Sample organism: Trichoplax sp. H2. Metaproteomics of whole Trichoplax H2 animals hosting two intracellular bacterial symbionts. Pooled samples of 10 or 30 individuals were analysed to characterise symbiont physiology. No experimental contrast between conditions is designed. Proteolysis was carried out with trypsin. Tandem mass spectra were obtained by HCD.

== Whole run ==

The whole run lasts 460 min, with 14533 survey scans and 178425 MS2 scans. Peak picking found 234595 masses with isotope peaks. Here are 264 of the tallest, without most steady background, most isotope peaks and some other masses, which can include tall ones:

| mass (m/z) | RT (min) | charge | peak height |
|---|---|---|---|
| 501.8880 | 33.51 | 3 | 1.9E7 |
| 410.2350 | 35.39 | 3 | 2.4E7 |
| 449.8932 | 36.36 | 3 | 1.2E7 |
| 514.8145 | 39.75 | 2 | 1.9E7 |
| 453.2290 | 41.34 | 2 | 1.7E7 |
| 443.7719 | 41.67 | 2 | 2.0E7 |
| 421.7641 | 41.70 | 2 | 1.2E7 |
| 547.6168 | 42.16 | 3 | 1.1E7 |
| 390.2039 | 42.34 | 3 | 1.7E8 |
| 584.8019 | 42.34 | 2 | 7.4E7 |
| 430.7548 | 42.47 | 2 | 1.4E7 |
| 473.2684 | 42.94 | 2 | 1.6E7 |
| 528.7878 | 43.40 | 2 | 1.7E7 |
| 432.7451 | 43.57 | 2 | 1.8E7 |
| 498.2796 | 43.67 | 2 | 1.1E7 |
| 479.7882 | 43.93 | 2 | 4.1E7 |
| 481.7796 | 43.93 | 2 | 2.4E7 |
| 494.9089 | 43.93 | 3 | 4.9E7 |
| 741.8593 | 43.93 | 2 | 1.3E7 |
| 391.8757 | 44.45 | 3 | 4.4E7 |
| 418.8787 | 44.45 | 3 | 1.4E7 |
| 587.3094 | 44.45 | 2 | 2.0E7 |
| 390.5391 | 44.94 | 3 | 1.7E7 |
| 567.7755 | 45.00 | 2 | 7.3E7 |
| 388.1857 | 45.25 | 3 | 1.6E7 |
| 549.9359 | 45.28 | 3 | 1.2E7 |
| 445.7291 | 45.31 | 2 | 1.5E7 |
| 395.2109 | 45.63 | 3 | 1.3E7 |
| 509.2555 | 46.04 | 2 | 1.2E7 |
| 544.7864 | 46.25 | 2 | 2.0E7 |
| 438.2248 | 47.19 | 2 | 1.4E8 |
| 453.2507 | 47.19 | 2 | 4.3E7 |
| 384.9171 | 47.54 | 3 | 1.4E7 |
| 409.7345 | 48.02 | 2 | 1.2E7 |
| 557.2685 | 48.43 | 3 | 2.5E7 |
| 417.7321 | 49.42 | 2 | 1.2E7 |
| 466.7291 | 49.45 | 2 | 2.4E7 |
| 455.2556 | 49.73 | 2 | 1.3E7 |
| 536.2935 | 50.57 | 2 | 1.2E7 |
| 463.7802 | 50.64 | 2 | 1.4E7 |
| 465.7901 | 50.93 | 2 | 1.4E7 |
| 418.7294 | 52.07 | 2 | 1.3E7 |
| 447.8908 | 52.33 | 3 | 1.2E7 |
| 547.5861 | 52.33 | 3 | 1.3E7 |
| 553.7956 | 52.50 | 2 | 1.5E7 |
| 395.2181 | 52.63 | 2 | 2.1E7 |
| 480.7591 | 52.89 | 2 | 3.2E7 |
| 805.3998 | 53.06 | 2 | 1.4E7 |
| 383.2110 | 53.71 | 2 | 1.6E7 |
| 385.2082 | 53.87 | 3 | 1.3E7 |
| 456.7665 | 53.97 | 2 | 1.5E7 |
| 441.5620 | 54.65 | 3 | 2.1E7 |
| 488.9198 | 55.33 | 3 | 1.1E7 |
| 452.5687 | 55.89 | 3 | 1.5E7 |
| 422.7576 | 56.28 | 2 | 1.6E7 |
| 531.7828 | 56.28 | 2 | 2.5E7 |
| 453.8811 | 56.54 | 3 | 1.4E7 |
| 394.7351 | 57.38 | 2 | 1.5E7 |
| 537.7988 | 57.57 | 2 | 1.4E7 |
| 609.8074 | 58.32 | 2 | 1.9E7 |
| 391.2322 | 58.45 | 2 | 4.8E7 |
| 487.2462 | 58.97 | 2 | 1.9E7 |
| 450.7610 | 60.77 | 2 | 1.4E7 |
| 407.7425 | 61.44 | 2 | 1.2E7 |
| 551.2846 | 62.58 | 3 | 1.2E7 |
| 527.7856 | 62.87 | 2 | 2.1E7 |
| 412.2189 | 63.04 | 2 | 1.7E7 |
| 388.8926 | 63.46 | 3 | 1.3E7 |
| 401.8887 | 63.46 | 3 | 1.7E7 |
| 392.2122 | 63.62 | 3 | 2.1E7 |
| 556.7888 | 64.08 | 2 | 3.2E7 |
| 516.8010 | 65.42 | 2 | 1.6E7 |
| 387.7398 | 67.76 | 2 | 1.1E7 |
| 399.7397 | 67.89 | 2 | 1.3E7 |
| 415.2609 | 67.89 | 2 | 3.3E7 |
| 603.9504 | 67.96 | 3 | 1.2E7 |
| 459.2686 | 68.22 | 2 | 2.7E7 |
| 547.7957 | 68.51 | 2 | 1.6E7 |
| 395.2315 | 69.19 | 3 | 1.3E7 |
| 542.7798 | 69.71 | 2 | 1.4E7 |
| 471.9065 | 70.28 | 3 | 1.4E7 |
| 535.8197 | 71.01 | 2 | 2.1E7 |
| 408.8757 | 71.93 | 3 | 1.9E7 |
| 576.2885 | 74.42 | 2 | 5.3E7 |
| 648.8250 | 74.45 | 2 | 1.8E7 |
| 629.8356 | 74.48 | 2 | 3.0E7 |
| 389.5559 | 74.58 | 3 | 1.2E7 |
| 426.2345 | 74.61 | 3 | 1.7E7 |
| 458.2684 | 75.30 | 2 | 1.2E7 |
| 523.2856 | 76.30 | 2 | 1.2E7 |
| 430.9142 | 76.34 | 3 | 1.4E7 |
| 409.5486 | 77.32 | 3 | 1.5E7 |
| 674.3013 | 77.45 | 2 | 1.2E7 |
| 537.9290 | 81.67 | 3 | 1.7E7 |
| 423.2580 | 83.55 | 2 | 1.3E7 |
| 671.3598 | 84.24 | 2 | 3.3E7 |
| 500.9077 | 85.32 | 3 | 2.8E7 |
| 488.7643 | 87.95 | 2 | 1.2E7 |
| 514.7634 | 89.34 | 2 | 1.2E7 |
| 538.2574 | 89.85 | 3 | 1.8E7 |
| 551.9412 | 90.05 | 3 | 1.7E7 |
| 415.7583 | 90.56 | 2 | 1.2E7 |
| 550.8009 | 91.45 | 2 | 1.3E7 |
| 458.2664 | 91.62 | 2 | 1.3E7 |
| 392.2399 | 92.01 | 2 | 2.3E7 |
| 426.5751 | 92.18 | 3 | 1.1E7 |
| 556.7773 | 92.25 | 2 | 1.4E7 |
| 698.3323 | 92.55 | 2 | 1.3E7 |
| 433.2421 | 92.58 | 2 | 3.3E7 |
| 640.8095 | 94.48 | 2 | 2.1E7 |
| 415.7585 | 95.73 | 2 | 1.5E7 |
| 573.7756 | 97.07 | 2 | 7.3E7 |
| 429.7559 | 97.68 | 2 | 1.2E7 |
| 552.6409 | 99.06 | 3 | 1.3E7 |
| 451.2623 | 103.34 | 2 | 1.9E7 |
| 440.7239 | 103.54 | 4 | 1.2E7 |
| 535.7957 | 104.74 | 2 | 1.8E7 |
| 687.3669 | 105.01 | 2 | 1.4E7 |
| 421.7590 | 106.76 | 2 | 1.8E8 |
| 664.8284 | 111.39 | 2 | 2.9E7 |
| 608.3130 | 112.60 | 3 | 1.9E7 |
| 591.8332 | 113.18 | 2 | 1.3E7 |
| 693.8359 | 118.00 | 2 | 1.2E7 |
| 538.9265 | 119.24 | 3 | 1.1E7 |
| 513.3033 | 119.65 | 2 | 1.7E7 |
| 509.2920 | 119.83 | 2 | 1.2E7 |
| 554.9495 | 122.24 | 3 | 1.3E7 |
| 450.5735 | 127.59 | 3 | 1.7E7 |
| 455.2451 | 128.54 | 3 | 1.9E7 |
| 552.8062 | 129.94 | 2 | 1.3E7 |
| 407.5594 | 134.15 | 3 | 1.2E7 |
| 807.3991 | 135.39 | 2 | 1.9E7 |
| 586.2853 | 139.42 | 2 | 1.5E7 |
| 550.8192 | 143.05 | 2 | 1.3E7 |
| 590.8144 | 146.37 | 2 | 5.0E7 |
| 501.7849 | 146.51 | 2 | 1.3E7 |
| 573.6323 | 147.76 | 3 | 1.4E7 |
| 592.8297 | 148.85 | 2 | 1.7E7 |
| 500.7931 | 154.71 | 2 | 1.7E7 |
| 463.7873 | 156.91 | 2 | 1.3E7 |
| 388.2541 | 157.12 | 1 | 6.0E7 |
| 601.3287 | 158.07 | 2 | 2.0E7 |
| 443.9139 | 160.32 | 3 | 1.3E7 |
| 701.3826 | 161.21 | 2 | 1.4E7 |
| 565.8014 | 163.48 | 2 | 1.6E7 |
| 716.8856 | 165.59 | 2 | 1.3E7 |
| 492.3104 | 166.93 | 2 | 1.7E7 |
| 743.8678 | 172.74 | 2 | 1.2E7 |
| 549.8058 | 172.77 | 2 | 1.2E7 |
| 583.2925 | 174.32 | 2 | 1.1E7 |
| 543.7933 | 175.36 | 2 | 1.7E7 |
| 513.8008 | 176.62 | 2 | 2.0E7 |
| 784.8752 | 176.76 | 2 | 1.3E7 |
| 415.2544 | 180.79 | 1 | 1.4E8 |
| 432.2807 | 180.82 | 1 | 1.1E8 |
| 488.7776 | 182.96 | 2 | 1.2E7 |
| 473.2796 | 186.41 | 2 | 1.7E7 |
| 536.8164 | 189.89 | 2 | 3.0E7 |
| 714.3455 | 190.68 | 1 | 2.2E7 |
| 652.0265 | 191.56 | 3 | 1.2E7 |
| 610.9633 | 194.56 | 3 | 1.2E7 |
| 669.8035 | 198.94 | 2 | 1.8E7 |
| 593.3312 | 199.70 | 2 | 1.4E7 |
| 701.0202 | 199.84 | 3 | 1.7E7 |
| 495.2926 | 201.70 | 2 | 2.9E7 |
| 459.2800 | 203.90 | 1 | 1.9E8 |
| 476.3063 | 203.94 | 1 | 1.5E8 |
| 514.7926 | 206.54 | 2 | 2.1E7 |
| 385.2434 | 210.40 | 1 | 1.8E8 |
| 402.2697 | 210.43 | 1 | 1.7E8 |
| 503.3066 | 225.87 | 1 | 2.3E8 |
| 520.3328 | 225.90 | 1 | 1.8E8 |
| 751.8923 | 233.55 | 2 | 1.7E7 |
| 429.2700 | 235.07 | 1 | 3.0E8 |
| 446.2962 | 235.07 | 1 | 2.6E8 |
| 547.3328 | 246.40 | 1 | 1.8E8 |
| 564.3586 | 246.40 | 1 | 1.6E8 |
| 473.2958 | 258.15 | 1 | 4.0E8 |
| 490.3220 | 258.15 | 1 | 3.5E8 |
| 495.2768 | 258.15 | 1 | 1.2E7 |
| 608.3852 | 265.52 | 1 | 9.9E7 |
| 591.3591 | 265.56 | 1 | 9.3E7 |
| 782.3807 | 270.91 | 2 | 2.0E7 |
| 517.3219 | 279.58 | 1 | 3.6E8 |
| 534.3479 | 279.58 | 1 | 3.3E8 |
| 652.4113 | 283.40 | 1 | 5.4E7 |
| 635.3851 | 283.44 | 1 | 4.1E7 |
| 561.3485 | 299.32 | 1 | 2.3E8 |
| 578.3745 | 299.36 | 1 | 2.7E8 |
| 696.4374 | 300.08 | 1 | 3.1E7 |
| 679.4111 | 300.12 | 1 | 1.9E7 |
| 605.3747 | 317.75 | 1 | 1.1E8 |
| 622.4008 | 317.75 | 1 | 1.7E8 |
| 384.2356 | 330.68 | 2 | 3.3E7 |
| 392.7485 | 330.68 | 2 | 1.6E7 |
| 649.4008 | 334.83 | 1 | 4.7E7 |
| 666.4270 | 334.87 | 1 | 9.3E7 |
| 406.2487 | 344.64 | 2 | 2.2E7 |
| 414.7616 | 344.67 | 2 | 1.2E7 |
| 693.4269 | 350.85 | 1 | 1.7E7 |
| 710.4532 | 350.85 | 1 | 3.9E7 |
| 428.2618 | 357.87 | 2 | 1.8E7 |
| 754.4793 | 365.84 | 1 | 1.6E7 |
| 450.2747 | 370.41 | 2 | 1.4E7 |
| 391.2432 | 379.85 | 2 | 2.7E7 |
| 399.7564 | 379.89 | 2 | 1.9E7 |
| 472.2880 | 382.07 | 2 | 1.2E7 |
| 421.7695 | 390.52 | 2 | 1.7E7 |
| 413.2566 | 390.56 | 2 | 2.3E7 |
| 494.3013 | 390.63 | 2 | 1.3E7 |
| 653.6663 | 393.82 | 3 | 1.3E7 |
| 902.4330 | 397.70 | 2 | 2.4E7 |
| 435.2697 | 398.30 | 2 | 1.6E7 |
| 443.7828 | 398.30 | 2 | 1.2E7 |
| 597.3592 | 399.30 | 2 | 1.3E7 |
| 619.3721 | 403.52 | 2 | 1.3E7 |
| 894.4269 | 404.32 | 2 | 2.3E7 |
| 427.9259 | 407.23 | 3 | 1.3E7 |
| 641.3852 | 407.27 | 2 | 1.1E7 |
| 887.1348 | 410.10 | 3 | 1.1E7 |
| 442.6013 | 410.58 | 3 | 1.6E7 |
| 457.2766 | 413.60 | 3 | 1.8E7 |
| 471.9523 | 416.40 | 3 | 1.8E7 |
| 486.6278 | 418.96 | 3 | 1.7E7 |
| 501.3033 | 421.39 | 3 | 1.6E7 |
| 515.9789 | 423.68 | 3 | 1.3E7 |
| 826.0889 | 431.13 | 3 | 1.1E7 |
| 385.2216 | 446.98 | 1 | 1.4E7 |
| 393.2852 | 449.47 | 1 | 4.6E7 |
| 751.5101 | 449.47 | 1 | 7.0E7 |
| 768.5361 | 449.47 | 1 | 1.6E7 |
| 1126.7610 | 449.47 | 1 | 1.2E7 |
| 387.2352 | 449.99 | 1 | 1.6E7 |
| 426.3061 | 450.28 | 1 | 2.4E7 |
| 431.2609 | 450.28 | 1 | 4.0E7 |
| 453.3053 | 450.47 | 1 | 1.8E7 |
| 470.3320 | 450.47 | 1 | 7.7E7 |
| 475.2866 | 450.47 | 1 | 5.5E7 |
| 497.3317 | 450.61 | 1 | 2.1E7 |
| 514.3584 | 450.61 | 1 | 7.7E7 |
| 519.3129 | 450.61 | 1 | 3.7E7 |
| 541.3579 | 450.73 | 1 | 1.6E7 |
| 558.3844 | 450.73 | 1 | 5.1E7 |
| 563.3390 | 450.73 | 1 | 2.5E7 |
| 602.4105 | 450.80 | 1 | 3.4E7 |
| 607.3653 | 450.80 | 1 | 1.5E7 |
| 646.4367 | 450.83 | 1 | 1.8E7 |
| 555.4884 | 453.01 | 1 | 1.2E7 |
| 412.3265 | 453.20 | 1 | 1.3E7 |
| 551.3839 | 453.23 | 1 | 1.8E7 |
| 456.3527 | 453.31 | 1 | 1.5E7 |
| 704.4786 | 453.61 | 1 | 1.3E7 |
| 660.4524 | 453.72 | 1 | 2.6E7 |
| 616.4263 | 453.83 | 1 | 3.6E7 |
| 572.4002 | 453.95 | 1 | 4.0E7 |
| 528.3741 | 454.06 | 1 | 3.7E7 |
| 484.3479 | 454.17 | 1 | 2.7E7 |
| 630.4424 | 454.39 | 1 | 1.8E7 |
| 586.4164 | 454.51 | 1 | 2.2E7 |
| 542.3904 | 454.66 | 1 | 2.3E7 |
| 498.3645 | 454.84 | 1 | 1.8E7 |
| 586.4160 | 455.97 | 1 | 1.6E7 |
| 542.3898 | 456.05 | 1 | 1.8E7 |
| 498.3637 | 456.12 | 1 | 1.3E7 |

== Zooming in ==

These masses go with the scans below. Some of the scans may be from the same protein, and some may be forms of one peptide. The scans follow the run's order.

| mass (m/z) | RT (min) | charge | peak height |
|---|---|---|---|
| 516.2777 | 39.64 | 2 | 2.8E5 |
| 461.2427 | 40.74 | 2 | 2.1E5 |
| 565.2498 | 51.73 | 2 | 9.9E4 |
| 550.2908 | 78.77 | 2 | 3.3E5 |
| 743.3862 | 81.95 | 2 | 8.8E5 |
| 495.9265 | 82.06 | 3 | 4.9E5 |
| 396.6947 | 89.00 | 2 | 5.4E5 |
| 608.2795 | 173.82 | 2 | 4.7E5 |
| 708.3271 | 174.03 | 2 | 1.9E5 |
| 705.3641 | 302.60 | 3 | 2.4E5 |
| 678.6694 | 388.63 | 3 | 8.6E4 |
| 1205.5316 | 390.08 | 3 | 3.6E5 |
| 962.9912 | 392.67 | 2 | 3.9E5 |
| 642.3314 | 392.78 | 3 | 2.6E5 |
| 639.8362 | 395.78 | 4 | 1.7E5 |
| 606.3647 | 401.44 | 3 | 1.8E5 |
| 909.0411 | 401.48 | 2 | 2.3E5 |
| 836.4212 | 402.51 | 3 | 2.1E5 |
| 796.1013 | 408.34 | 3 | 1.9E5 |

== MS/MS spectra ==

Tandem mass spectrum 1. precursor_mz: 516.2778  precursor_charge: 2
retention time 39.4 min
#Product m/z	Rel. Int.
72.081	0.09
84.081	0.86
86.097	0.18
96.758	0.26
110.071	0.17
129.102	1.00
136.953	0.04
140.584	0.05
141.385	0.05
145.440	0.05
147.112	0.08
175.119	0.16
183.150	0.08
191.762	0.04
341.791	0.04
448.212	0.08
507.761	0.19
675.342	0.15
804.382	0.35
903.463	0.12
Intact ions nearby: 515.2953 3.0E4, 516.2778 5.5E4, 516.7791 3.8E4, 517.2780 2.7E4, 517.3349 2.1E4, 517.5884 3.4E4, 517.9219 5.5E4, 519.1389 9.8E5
Ranked matches: {"KVENLGTDR": "99%"}
Fragment matches:
- 72.081: immonium V
- 84.081: immonium K-NH3
- 86.097: immonium L/I
- 175.119: y1
- 448.212: y4
- 507.761: prec-NH3^2+
- 675.342: y6
- 804.382: y7
- 903.463: y8

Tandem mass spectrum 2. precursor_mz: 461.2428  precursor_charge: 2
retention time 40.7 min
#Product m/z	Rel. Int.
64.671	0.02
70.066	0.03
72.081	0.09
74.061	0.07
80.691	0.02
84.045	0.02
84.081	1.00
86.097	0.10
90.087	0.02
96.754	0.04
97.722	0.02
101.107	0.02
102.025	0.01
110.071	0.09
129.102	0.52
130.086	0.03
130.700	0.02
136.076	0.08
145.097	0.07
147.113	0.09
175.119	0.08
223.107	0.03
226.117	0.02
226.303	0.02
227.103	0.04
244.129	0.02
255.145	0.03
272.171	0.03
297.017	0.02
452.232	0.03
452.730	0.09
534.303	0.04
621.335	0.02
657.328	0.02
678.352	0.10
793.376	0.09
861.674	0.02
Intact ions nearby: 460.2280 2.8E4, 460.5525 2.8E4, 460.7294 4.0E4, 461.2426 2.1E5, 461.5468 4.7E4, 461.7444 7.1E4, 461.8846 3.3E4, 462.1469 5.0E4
Ranked matches: {"KDGSYVPR": "99%"}
Fragment matches:
- 70.066: immonium P
- 72.081: immonium V
- 84.081: immonium K-NH3
- 101.107: a1
- 136.076: immonium Y
- 175.119: y1
- 226.117: b2-H2O
- 227.103: b2-NH3
- 244.129: b2
- 255.145: y2-NH3
- 272.171: y2
- 452.232: prec-H2O^2+
- 452.730: prec-NH3^2+
- 534.303: y4
- 621.335: y5
- 678.352: y6
- 793.376: y7

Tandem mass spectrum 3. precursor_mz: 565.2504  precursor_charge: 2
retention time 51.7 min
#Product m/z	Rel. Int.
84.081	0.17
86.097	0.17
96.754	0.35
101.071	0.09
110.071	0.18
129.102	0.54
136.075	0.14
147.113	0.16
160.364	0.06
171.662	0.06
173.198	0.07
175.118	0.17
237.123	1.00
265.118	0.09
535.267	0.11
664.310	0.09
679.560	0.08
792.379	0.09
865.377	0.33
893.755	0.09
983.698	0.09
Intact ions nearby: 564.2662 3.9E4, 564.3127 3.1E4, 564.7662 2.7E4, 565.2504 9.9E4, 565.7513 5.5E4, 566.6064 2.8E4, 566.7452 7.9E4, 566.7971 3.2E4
Ranked matches: {"TYNSEC[Carbamidomethyl]SLR": "99%"}
Fragment matches:
- 86.097: immonium L/I
- 136.075: immonium Y
- 175.118: y1
- 237.123: a2
- 265.118: b2
- 535.267: y4
- 664.310: y5
- 865.377: y7

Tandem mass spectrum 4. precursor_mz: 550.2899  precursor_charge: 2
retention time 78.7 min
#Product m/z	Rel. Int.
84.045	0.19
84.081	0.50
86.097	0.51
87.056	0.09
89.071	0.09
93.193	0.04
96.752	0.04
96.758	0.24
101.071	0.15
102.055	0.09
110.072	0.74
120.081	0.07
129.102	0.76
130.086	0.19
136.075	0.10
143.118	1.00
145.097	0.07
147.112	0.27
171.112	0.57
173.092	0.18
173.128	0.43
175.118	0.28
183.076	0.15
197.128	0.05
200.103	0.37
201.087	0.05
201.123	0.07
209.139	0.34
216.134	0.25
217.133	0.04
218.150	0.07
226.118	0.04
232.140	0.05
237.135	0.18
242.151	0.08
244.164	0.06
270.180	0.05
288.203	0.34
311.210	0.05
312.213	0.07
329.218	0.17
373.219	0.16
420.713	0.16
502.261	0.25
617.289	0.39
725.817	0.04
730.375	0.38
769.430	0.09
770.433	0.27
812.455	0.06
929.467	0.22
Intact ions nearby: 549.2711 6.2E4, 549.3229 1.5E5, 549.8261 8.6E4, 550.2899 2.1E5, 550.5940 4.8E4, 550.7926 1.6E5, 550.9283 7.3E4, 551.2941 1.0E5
Ranked matches: {"AVAQLDEPTR": "99%"}
Fragment matches:
- 84.045: immonium E-H2O
- 86.097: immonium L/I
- 101.071: immonium Q
- 102.055: immonium E
- 143.118: a2
- 171.112: b2
- 175.118: y1
- 242.151: b3
- 373.219: y3
- 420.713: y7-H2O^2+
- 502.261: y4
- 617.289: y5
- 730.375: y6
- 929.467: y8

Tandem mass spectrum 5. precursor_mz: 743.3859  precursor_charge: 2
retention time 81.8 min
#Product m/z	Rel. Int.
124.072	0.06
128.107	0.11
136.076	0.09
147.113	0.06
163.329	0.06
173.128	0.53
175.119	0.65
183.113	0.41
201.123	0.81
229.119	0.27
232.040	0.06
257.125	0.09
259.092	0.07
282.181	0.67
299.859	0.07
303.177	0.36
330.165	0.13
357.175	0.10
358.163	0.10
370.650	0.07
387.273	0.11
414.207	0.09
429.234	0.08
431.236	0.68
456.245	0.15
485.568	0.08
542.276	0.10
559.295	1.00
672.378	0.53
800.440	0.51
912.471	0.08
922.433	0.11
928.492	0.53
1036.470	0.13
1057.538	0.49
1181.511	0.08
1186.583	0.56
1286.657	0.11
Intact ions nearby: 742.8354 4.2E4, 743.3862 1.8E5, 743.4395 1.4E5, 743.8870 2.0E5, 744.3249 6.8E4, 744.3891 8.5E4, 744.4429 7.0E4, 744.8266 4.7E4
Ranked matches: {"VTVEEQQLQQQR": "99%"}
Fragment matches:
- 173.128: a2
- 175.119: y1
- 183.113: b2-H2O
- 201.123: b2
- 229.119: VE internal
- 257.125: QQ internal
- 259.092: EE internal
- 282.181: b3-H2O
- 303.177: y2
- 330.165: TVE internal
- 358.163: VEE internal
- 414.207: y3-NH3
- 429.234: b4
- 431.236: y3
- 559.295: y4
- 672.378: y5
- 800.440: y6
- 928.492: y7
- 1057.538: y8
- 1186.583: y9

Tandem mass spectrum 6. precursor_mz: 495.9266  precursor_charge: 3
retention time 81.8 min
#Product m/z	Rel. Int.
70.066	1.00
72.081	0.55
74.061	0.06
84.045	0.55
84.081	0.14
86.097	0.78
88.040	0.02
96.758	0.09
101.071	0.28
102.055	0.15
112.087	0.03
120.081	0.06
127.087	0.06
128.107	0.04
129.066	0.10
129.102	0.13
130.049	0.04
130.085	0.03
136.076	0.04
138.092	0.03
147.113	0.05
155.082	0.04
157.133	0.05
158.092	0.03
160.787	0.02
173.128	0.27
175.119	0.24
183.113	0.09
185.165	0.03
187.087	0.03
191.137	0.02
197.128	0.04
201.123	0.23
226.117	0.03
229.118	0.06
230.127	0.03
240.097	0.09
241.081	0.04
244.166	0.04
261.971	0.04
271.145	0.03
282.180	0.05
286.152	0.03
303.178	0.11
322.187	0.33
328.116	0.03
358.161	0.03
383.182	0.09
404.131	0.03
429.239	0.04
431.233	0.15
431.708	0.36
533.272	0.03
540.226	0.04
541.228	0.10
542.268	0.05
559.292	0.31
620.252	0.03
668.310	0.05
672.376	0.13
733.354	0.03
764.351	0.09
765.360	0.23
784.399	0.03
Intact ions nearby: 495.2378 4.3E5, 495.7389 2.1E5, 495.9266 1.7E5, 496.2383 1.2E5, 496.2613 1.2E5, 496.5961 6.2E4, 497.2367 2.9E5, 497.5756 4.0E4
The same neutral mass as scan 5, at another charge and at about the same time. The peaks in common include scan 5's b2, b4, y1, y2, y3, y4 and y5.
Ranked matches: {"VTVEEQQLQQQR": "99%"}
Fragment matches:
- 72.081: immonium V
- 74.061: immonium T
- 84.045: immonium E-H2O
- 86.097: immonium L/I
- 101.071: immonium Q
- 102.055: immonium E
- 112.087: immonium R-NH3
- 158.092: y1-NH3
- 173.128: a2
- 175.119: y1
- 183.113: b2-H2O
- 201.123: b2
- 282.180: b3-H2O
- 286.152: y2-NH3
- 303.178: y2
- 358.161: VEE internal
- 429.239: b4
- 431.233: y3
- 542.268: y4-NH3
- 559.292: y4
- 672.376: y5

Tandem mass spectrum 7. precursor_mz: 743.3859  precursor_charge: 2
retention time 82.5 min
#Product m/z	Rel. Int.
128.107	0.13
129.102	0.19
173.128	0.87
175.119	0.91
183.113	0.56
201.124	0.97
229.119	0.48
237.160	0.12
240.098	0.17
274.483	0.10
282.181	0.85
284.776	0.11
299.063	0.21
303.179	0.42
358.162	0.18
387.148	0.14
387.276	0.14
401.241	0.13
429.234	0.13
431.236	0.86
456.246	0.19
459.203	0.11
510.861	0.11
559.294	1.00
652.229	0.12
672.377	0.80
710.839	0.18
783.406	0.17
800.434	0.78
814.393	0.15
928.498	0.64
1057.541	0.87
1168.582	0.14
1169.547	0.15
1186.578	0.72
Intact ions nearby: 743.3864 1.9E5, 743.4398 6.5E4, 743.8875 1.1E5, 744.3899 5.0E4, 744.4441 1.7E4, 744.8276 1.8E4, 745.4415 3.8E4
The same precursor as scan 5. Shared peaks include scan 5's y2, y3, y4, y5, y6, y7, y8 and y9.
Ranked matches: {"VTVEEQQLQQQR": "99%"}
Fragment matches:
- 173.128: a2
- 175.119: y1
- 183.113: b2-H2O
- 201.124: b2
- 229.119: VE internal
- 282.181: b3-H2O
- 303.179: y2
- 358.162: VEE internal
- 387.148: EEQ internal
- 401.241: a4
- 429.234: b4
- 431.236: y3
- 559.294: y4
- 672.377: y5
- 783.406: y6-NH3
- 800.434: y6
- 814.393: b7
- 928.498: y7
- 1057.541: y8
- 1169.547: y9-NH3
- 1186.578: y9

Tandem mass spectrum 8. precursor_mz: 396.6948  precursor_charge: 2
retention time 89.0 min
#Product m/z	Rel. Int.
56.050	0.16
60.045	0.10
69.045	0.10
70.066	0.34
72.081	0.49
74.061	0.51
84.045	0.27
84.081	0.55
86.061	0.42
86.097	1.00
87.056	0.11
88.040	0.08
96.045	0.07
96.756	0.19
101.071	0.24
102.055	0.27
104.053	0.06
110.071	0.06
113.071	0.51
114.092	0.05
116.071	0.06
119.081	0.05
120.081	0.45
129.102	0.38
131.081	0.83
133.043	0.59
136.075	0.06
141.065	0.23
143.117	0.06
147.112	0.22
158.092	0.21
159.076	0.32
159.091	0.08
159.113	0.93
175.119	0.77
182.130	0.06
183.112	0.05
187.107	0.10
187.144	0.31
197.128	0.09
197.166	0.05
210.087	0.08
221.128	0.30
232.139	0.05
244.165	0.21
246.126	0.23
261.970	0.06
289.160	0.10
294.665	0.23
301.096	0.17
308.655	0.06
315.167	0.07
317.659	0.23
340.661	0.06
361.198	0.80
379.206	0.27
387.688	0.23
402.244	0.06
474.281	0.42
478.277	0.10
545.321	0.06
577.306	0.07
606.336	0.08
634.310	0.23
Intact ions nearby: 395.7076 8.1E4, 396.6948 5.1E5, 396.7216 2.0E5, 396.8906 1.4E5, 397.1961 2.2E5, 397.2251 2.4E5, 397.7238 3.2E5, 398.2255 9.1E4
Ranked matches: no confident match

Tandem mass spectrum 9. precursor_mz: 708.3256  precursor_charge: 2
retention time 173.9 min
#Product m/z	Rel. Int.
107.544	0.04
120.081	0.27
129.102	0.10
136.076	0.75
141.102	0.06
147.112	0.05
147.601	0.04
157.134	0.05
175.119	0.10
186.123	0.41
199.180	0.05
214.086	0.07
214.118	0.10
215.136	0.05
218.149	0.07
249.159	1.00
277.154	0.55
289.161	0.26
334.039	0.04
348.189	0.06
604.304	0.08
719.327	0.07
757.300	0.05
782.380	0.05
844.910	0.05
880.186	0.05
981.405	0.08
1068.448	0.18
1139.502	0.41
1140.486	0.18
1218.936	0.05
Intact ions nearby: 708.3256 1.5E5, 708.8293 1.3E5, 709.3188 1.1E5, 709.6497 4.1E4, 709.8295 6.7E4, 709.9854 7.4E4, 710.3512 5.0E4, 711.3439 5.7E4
Ranked matches: {"YLASFDDSIDNR": "99%"}
Fragment matches:
- 120.081: immonium F
- 136.076: immonium Y
- 175.119: y1
- 249.159: a2
- 277.154: b2
- 289.161: y2
- 348.189: b3
- 604.304: y5
- 719.327: y6
- 1068.448: y9
- 1139.502: y10

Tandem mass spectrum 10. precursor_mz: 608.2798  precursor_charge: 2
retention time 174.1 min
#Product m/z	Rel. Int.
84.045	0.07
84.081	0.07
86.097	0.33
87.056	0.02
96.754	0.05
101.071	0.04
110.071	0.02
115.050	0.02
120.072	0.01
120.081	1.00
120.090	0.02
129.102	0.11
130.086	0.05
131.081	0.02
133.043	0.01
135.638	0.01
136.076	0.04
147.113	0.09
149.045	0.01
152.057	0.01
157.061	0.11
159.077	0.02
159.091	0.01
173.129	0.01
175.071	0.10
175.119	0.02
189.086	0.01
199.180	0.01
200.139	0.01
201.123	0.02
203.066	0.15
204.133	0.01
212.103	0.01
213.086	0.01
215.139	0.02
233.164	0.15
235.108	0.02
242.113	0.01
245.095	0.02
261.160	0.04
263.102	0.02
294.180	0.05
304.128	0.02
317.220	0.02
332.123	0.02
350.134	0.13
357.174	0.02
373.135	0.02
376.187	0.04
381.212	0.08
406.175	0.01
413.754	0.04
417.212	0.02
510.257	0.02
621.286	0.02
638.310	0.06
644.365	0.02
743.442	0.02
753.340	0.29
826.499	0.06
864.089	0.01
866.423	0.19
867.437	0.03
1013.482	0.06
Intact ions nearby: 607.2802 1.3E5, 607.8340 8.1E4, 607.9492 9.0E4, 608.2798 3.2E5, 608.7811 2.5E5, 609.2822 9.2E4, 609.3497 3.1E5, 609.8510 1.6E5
Ranked matches: {"SDFLDQESFK": "99%"}
Fragment matches:
- 84.045: immonium E-H2O
- 84.081: immonium K-NH3
- 86.097: immonium L/I
- 101.071: immonium Q
- 120.081: immonium F
- 129.102: y1-H2O
- 130.086: y1-NH3
- 147.113: y1
- 175.071: a2
- 203.066: b2
- 233.164: FL-CO internal
- 235.108: SF internal
- 261.160: FL internal
- 263.102: DF internal
- 294.180: y2
- 332.123: b3-H2O
- 350.134: b3
- 357.174: LDQ internal
- 373.135: DQE internal
- 376.187: DFL internal
- 381.212: y3
- 510.257: y4
- 621.286: y5-NH3
- 638.310: y5
- 753.340: y6
- 866.423: y7

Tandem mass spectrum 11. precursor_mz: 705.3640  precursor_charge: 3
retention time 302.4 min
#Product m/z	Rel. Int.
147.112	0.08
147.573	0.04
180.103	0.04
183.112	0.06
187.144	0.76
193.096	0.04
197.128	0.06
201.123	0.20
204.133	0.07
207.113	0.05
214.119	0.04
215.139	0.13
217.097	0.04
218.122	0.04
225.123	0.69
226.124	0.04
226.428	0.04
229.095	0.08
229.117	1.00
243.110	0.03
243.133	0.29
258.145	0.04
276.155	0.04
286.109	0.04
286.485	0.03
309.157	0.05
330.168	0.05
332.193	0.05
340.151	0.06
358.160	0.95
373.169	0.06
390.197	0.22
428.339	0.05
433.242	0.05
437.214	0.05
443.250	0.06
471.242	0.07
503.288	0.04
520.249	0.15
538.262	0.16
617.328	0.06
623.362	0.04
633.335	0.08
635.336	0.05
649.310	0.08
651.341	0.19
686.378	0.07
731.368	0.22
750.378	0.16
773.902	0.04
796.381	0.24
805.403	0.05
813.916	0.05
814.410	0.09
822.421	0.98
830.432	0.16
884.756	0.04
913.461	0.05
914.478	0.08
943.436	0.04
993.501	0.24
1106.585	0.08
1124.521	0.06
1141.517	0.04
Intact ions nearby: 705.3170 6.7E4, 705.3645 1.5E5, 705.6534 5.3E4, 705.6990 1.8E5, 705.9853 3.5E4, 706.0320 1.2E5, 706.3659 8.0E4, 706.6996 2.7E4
Ranked matches: {"[Acetyl]-SIDIPPNQTLYVNNLNEK": "99%"}
Fragment matches:
- 147.112: y1
- 201.123: ID-CO internal
- 214.119: VN internal
- 215.139: a2
- 225.123: b2-H2O
- 226.124: b2-H2O isotope
- 229.117: ID internal
- 243.110: NQ internal
- 243.133: b2
- 258.145: y2-H2O
- 276.155: y2
- 309.157: PPN internal
- 330.168: a3
- 340.151: b3-H2O
- 358.160: b3
- 373.169: y3-NH3
- 390.197: y3
- 437.214: PPNQ internal
- 443.250: a4
- 471.242: b4
- 503.288: y4
- 538.262: PPNQT internal
- 617.328: y5
- 651.341: PPNQTL internal
- 731.368: y6
- 773.902: y13^2+
- 813.916: y14-NH3^2+
- 814.410: y14-NH3^2+ isotope
- 822.421: y14^2+
- 830.432: y7
- 993.501: y8
- 1106.585: y9

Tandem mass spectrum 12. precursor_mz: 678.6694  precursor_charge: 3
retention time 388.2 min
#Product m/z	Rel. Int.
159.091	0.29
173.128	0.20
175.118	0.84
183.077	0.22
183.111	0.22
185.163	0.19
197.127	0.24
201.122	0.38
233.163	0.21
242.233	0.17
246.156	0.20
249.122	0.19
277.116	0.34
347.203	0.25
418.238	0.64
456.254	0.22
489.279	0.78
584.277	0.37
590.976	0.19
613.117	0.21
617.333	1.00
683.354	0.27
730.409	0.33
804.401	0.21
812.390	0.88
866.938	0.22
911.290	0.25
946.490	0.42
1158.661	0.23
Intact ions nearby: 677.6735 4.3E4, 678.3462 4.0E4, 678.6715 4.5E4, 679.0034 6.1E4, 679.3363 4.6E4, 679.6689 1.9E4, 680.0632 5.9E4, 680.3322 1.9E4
Ranked matches: {"HDIAFVEFESEIQAATAR": "99%"}
Fragment matches:
- 175.118: y1
- 246.156: y2
- 249.122: EF-CO internal
- 277.116: EF internal
- 347.203: y3
- 418.238: y4
- 489.279: y5
- 584.277: b5
- 617.333: y6
- 683.354: b6
- 730.409: y7
- 812.390: b7
- 946.490: y9

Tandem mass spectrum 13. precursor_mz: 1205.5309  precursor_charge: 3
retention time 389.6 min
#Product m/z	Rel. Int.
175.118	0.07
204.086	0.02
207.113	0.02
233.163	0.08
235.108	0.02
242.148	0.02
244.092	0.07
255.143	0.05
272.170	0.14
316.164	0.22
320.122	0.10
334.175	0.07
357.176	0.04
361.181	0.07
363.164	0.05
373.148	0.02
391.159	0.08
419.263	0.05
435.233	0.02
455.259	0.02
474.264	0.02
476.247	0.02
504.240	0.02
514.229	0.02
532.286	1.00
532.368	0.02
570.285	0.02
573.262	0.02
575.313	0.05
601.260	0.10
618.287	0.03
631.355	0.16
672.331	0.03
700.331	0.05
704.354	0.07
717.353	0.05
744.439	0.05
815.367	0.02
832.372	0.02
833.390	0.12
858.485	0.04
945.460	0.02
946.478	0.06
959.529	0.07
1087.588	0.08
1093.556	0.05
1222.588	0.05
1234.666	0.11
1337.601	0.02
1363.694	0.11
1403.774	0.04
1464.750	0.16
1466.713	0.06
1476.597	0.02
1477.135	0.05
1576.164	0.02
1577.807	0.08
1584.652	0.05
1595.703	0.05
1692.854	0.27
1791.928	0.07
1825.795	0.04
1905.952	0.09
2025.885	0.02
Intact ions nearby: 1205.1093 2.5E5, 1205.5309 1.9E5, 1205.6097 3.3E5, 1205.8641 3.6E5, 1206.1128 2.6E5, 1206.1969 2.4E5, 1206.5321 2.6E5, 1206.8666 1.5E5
Ranked matches: {"VSFISESETDDQNHSITEEEDEFIEETIGER": "99%"}
Fragment matches:
- 175.118: y1
- 316.164: b3-H2O
- 334.175: b3
- 361.181: y3
- 474.264: y4
- 575.313: y5
- 704.354: y6
- 833.390: y7
- 946.478: y8
- 1093.556: y9
- 1222.588: y10
- 1337.601: y11
- 1476.597: y25^2+
- 1576.164: y27-NH3^2+
- 1584.652: y27^2+
- 1595.703: y13
- 1825.795: y15
- 2025.885: y17
Probable co-eluting peptide: FDGALNVDLTEFQTNLVPYPR [z=2] - y2 272.170, b3 320.122, b4 391.159, y3 435.233, b5 504.240, y4 532.286, b6 618.287, y5 631.355, b7 717.353, y6 744.439, b9 945.460, y8 959.529, y9 1087.588, y11 1363.694, y14 1692.854, y15 1791.928, y16 1905.952

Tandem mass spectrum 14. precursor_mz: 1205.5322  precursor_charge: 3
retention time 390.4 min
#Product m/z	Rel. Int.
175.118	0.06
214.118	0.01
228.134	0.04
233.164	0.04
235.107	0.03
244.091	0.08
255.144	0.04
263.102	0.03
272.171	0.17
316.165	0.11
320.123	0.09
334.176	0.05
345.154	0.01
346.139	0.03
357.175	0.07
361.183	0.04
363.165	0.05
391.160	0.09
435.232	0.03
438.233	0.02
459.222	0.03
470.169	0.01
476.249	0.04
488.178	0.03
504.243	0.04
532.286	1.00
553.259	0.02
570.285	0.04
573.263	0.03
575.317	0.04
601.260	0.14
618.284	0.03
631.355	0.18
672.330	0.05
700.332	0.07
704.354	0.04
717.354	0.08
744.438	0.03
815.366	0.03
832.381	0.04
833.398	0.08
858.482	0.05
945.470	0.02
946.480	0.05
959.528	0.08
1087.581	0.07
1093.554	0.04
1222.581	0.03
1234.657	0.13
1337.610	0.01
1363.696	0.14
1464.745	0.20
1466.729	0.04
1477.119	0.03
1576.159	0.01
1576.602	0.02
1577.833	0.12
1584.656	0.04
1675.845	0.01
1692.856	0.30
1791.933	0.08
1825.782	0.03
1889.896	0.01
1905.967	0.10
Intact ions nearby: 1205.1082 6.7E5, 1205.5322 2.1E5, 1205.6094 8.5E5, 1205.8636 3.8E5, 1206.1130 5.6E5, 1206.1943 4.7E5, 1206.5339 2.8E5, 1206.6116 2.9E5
Same precursor as scan 13. Shared peaks include scan 13's y6, y7, y8, y9, y10, y11, y15 and y27^2+.
Ranked matches: {"VSFISESETDDQNHSITEEEDEFIEETIGER": "90%"}
Fragment matches:
- 175.118: y1
- 316.165: b3-H2O
- 334.176: b3
- 361.183: y3
- 575.317: y5
- 704.354: y6
- 833.398: y7
- 946.480: y8
- 1093.554: y9
- 1222.581: y10
- 1337.610: y11
- 1576.159: y27-NH3^2+
- 1584.656: y27^2+
- 1825.782: y15
Probable co-eluting peptide: FDGALNVDLTEFQTNLVPYPR [z=2] - b2 263.102, y2 272.171, b3 320.123, b4 391.160, y3 435.232, b5 504.243, y4 532.286, b6 618.284, y5 631.355, b7 717.354, y6 744.438, b8 832.381, y7 858.482, b9 945.470, y8 959.528, y9 1087.581, y10 1234.657, y11 1363.696, y12 1464.745, y13 1577.833, y14 1692.856, y16 1905.967

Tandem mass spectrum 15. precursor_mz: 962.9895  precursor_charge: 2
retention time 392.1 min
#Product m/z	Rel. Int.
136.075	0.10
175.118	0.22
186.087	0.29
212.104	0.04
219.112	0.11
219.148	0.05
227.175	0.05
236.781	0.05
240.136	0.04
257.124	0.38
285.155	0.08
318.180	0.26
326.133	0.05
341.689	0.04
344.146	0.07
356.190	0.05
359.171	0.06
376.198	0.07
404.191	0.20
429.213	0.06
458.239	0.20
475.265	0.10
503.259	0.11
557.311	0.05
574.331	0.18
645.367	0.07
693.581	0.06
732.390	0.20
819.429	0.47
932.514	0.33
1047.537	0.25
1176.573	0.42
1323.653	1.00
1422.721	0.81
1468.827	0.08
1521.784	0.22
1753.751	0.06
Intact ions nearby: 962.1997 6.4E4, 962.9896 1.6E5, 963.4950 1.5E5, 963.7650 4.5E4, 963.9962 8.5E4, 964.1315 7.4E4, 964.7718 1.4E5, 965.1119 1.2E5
Ranked matches: {"GQAFVVFEDISSATNALR": "99%"}
Fragment matches:
- 175.118: y1
- 186.087: b2
- 219.112: AF internal
- 257.124: b3
- 318.180: AFV internal
- 376.198: a4
- 404.191: b4
- 475.265: a5
- 503.259: b5
- 574.331: y5
- 645.367: y6
- 732.390: y7
- 819.429: y8
- 932.514: y9
- 1047.537: y10
- 1176.573: y11
- 1323.653: y12
- 1422.721: y13
- 1521.784: y14

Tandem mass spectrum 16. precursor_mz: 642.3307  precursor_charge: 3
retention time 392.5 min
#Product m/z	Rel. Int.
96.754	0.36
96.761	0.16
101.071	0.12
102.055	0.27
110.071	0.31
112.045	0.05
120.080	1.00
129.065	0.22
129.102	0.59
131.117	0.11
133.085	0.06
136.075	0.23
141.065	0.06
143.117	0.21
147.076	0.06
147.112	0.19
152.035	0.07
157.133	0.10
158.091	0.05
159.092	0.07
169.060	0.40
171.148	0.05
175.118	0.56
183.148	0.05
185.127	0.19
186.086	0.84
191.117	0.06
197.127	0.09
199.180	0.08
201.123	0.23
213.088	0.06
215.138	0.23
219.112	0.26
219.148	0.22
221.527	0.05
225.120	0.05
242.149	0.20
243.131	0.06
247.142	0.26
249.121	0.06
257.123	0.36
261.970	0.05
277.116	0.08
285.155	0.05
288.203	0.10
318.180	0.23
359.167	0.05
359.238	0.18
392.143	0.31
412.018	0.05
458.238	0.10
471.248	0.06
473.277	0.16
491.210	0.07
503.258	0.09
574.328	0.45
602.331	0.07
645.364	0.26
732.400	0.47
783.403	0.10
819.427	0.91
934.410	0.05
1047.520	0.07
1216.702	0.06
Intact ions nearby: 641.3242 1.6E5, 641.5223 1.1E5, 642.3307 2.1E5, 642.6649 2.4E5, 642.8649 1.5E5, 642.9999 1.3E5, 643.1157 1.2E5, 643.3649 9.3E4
The same neutral mass as scan 15, in a different charge state and at about the same time. Shared peaks include scan 15's b2, b3, b5, y1, y5, y6, y7 and y8.
Ranked matches: {"GQAFVVFEDISSATNALR": "99%"}
Fragment matches:
- 101.071: immonium Q
- 102.055: immonium E
- 120.080: immonium F
- 157.133: AL-CO internal
- 158.091: a2
- 169.060: b2-NH3
- 175.118: y1
- 185.127: AL internal
- 186.086: b2
- 191.117: AF-CO internal
- 201.123: IS internal
- 219.112: AF internal
- 219.148: FV-CO internal
- 247.142: FV internal
- 249.121: FE-CO internal
- 257.123: b3
- 277.116: FE internal
- 288.203: y2
- 318.180: AFV internal
- 359.238: y3
- 392.143: FED internal
- 473.277: y4
- 491.210: VFED internal
- 503.258: b5
- 574.328: y5
- 602.331: b6
- 645.364: y6
- 732.400: y7
- 819.427: y8

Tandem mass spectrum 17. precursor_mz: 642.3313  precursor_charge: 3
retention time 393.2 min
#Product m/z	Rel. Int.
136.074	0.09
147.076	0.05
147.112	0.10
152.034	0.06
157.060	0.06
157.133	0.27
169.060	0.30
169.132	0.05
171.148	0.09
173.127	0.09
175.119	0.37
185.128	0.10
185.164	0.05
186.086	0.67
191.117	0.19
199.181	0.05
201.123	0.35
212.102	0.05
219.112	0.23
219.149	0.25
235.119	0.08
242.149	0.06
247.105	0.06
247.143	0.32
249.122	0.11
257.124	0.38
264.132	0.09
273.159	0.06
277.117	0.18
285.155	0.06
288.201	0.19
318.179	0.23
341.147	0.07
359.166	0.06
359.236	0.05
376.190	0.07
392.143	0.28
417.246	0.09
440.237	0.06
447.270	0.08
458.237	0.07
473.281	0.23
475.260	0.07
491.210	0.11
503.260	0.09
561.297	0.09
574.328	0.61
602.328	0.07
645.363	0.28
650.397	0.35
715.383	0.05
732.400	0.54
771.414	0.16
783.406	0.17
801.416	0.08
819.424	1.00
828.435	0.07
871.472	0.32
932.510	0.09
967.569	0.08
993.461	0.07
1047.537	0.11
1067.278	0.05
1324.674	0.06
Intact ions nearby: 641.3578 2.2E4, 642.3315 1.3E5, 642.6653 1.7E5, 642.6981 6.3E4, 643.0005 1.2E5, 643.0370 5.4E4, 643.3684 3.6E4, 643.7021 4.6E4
Same precursor as scan 16. The peaks in common include that scan's y1, y2, y3, y4, y5, y6, y7 and y8.
Ranked matches: {"GQAFVVFEDISSATNALR": "99%"}
Fragment matches:
- 157.133: AL-CO internal
- 169.060: b2-NH3
- 173.127: IS-CO internal
- 175.119: y1
- 185.128: AL internal
- 186.086: b2
- 191.117: AF-CO internal
- 201.123: IS internal
- 219.112: AF internal
- 219.149: FV-CO internal
- 247.143: FV internal
- 249.122: FE-CO internal
- 257.124: b3
- 277.117: FE internal
- 288.201: y2
- 318.179: AFV internal
- 359.236: y3
- 392.143: FED internal
- 417.246: AFVV internal
- 473.281: y4
- 491.210: VFED internal
- 503.260: b5
- 574.328: y5
- 602.328: b6
- 645.363: y6
- 732.400: y7
- 801.416: y8-H2O
- 819.424: y8
- 932.510: y9
- 993.461: b9
- 1047.537: y10

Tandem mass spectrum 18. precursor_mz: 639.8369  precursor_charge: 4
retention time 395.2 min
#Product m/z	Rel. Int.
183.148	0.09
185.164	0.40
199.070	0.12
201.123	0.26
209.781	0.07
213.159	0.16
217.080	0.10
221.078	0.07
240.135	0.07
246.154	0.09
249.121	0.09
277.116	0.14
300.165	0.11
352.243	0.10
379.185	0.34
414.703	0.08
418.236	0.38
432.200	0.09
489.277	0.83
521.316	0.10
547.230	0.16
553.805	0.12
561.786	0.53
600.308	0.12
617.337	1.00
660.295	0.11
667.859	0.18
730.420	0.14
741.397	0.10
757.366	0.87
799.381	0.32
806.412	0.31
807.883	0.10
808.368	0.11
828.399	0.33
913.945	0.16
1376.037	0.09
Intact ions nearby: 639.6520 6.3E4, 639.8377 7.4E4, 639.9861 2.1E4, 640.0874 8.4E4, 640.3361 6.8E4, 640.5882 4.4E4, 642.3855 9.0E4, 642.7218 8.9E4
Compared with scan 12, this peptide measures about 522.33 Da heavier. Shared peaks include that scan's y2, y4, y5, y6 and y7.
Ranked matches: {"LVPGRHDIAFVEFESEIQAATAR": "90%"}
Fragment matches:
- 185.164: a2
- 199.070: ES-H2O internal
- 213.159: b2
- 217.080: ES internal
- 246.154: y2
- 249.121: EF-CO internal
- 277.116: EF internal
- 300.165: y6-H2O^2+
- 418.236: y4
- 489.277: y5
- 553.805: b10^2+
- 600.308: y6-NH3
- 617.337: y6
- 667.859: b12^2+
- 730.420: y7
- 741.397: b13^2+
- 799.381: y14^2+
- 913.945: b16^2+

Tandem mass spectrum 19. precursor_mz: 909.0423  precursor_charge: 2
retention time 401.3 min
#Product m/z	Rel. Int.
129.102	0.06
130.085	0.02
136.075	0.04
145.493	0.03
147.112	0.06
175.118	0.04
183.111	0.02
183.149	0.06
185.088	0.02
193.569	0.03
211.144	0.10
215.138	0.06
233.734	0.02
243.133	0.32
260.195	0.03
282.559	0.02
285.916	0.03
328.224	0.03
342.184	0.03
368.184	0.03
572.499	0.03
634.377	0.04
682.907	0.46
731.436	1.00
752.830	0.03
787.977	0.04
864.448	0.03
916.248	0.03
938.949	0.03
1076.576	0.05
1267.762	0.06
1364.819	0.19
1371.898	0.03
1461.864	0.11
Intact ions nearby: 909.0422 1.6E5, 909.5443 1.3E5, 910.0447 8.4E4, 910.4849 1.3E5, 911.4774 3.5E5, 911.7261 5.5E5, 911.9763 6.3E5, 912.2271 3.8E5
Ranked matches: {"LELPPPAENILSIGLLK": "90%"}
Fragment matches:
- 129.102: y1-H2O
- 130.085: y1-NH3
- 147.112: y1
- 183.149: LP-CO internal
- 211.144: LP internal
- 215.138: a2
- 243.133: b2
- 260.195: y2
- 328.224: a3
- 634.377: y12^2+
- 682.907: y13^2+
- 731.436: y14^2+
- 787.977: y15^2+
- 1267.762: y12
- 1364.819: y13
- 1461.864: y14

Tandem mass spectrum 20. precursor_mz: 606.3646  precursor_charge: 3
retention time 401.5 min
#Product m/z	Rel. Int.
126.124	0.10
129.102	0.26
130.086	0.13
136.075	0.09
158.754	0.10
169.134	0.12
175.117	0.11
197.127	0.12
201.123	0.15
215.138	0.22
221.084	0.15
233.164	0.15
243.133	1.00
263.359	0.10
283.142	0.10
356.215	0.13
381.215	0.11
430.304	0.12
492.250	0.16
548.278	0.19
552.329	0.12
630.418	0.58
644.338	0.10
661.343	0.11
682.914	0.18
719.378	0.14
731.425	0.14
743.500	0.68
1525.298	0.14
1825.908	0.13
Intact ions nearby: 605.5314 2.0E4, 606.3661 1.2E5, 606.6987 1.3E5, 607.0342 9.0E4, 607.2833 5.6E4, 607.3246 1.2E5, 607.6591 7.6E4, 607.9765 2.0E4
Same neutral mass as scan 19, in a different charge state and at about the same time. Recurring here: that scan's b2, y13^2+ and y14^2+.
Ranked matches: {"LELPPPAENILSIGLLK": "90%"}
Fragment matches:
- 129.102: y1-H2O
- 130.086: y1-NH3
- 201.123: LS internal
- 215.138: a2
- 243.133: b2
- 356.215: b3
- 430.304: y4
- 630.418: y6
- 682.914: y13^2+
- 731.425: y14^2+
- 743.500: y7

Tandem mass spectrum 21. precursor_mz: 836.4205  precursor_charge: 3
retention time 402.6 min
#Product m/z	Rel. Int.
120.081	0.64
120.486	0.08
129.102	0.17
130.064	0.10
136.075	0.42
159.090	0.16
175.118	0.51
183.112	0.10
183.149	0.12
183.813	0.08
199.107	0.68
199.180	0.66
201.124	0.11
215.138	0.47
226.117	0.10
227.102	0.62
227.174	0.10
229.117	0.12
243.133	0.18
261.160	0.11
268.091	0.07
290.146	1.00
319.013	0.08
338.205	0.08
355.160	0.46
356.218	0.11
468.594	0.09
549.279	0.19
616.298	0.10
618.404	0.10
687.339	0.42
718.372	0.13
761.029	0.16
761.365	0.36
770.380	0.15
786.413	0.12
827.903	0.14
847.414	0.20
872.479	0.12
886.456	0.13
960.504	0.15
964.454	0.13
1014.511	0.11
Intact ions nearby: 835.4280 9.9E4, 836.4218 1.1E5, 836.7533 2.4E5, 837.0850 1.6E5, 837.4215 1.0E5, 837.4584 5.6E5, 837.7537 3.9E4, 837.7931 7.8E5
Ranked matches: {"LLPEQSWNVDLDHLESLIDDR": "90%"}
Fragment matches:
- 159.090: immonium W
- 175.118: y1
- 199.180: a2
- 227.174: b2
- 290.146: y2
- 355.160: PEQ internal
- 549.279: y9^2+
- 718.372: y6
- 761.029: y19^3+
- 761.365: y19^3+ isotope
- 770.380: y13^2+
- 847.414: y7
- 960.504: y8

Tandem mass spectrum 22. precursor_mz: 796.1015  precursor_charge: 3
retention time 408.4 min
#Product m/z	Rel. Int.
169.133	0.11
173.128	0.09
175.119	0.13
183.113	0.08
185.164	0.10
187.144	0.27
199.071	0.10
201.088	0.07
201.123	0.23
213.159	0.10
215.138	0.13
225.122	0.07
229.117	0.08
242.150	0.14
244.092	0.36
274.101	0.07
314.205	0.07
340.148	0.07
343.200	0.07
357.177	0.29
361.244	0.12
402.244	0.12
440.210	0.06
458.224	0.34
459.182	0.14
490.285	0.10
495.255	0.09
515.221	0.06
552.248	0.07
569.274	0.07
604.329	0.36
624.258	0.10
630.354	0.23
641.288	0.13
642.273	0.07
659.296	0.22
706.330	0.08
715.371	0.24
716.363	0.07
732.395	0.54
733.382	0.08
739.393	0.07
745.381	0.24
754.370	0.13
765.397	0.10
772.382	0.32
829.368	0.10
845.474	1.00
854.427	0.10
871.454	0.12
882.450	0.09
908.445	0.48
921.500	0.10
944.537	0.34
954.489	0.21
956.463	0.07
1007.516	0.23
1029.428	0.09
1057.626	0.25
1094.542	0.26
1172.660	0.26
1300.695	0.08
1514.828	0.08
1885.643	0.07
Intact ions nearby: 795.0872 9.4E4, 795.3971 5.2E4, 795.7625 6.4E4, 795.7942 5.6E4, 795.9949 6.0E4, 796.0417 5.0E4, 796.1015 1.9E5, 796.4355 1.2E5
Ranked matches: {"SGENASLLVTLQDLVLQNETLK as its M+1 isotope": "99%"}
Fragment matches:
- 173.128: SL-CO internal
- 183.113: SL-H2O internal
- 185.164: LV-CO internal
- 187.144: TL-CO internal
- 201.123: SL internal
- 213.159: LV internal
- 215.138: TL internal
- 229.117: DL internal
- 242.150: LQ internal
- 244.092: EN internal
- 274.101: b3
- 314.205: SLL internal
- 343.200: TLQ internal
- 357.177: LQD internal
- 361.244: y3
- 458.224: TLQD internal
- 459.182: b5
- 490.285: y4
- 604.329: y5
- 641.288: b7-H2O
- 642.273: b7-NH3
- 659.296: b7
- 715.371: y6-NH3
- 732.395: y6
- 754.370: b8-H2O
- 772.382: b8
- 845.474: y7
- 854.427: b9-NH3
- 871.454: b9
- 944.537: y8
- 954.489: b10-H2O
- 1057.626: y9
- 1172.660: y10
- 1300.695: y11
- 1514.828: y13

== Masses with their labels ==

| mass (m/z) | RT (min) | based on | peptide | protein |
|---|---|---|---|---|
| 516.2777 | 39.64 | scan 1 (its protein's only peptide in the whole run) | KVENLGTDR | Small ribosomal subunit protein bS6m (B3RXS2) (rests on one peptide) |
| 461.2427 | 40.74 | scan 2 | KDGSYVPR | RRM domain-containing protein (B3RKP7) |
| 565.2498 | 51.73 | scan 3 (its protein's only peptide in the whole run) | TYNSEC[Carbamidomethyl]SLR | Kazal-like domain-containing protein (B3RRQ2) (rests on one peptide) |
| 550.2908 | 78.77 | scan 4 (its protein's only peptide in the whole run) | AVAQLDEPTR | Coiled-coil domain-containing protein 93 (B3RT59) (rests on one peptide) |
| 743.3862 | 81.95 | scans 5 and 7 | VTVEEQQLQQQR | Mitochondrial import receptor subunit TOM22 homolog (B3RN60) |
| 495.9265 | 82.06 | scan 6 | VTVEEQQLQQQR | Mitochondrial import receptor subunit TOM22 homolog (B3RN60) |
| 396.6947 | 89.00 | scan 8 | unlabelled | - |
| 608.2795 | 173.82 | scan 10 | SDFLDQESFK | Phosphatidylethanolamine N-methyltransferase (B3RI13) |
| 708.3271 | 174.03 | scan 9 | YLASFDDSIDNR | Ropporin-1-like protein (B3S7U1) |
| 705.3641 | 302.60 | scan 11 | [Acetyl]-SIDIPPNQTLYVNNLNEK | RRM domain-containing protein (B3RKP7) |
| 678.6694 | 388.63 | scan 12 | HDIAFVEFESEIQAATAR | RRM domain-containing protein (B3RKP7) |
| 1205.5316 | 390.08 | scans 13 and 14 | VSFISESETDDQNHSITEEEDEFIEETIGER | Mitochondrial import receptor subunit TOM22 homolog (B3RN60) |
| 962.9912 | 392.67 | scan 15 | GQAFVVFEDISSATNALR | RRM domain-containing protein (B3RKP7) |
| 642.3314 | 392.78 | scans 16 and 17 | GQAFVVFEDISSATNALR | RRM domain-containing protein (B3RKP7) |
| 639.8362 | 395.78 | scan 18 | LVPGRHDIAFVEFESEIQAATAR | RRM domain-containing protein (B3RKP7) |
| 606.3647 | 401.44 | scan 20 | LELPPPAENILSIGLLK | Ropporin-1-like protein (B3S7U1) |
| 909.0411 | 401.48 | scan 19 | LELPPPAENILSIGLLK | Ropporin-1-like protein (B3S7U1) |
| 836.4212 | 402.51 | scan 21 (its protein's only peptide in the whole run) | LLPEQSWNVDLDHLESLIDDR | Tyrosine aminotransferase (B3SCB8) (rests on one peptide) |
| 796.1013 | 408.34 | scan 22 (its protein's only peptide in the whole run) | SGENASLLVTLQDLVLQNETLK as its M+1 isotope | Coiled-coil domain-containing protein 93 (B3RT59) (rests on one peptide) |

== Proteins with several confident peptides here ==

- Scans 2, 11, 12, 15, 16, 17 and 18: 5 peptides of RRM domain-containing protein (TRIADDRAFT_18899, B3RKP7, Trichoplax adhaerens). These scans cover residues 2-19, 52-69, 96-103 and 161-183 of its 204 residues.
- Scans 4 and 22: 2 peptides of Coiled-coil domain-containing protein 93 (TRIADDRAFT_63788, B3RT59, Trichoplax adhaerens). These scans cover residues 199-208 and 393-414 of its 632 residues.
- Scans 5, 6, 7, 13 and 14: 2 peptides of Mitochondrial import receptor subunit TOM22 homolog (TRIADDRAFT_53049, B3RN60, Trichoplax adhaerens). These scans cover residues 2-32 and 91-102 of its 135 residues.
- Scans 9, 19 and 20: 2 peptides of Ropporin-1-like protein (TRIADDRAFT_60293, B3S7U1, Trichoplax adhaerens). These scans cover residues 66-82 and 176-187 of its 224 residues.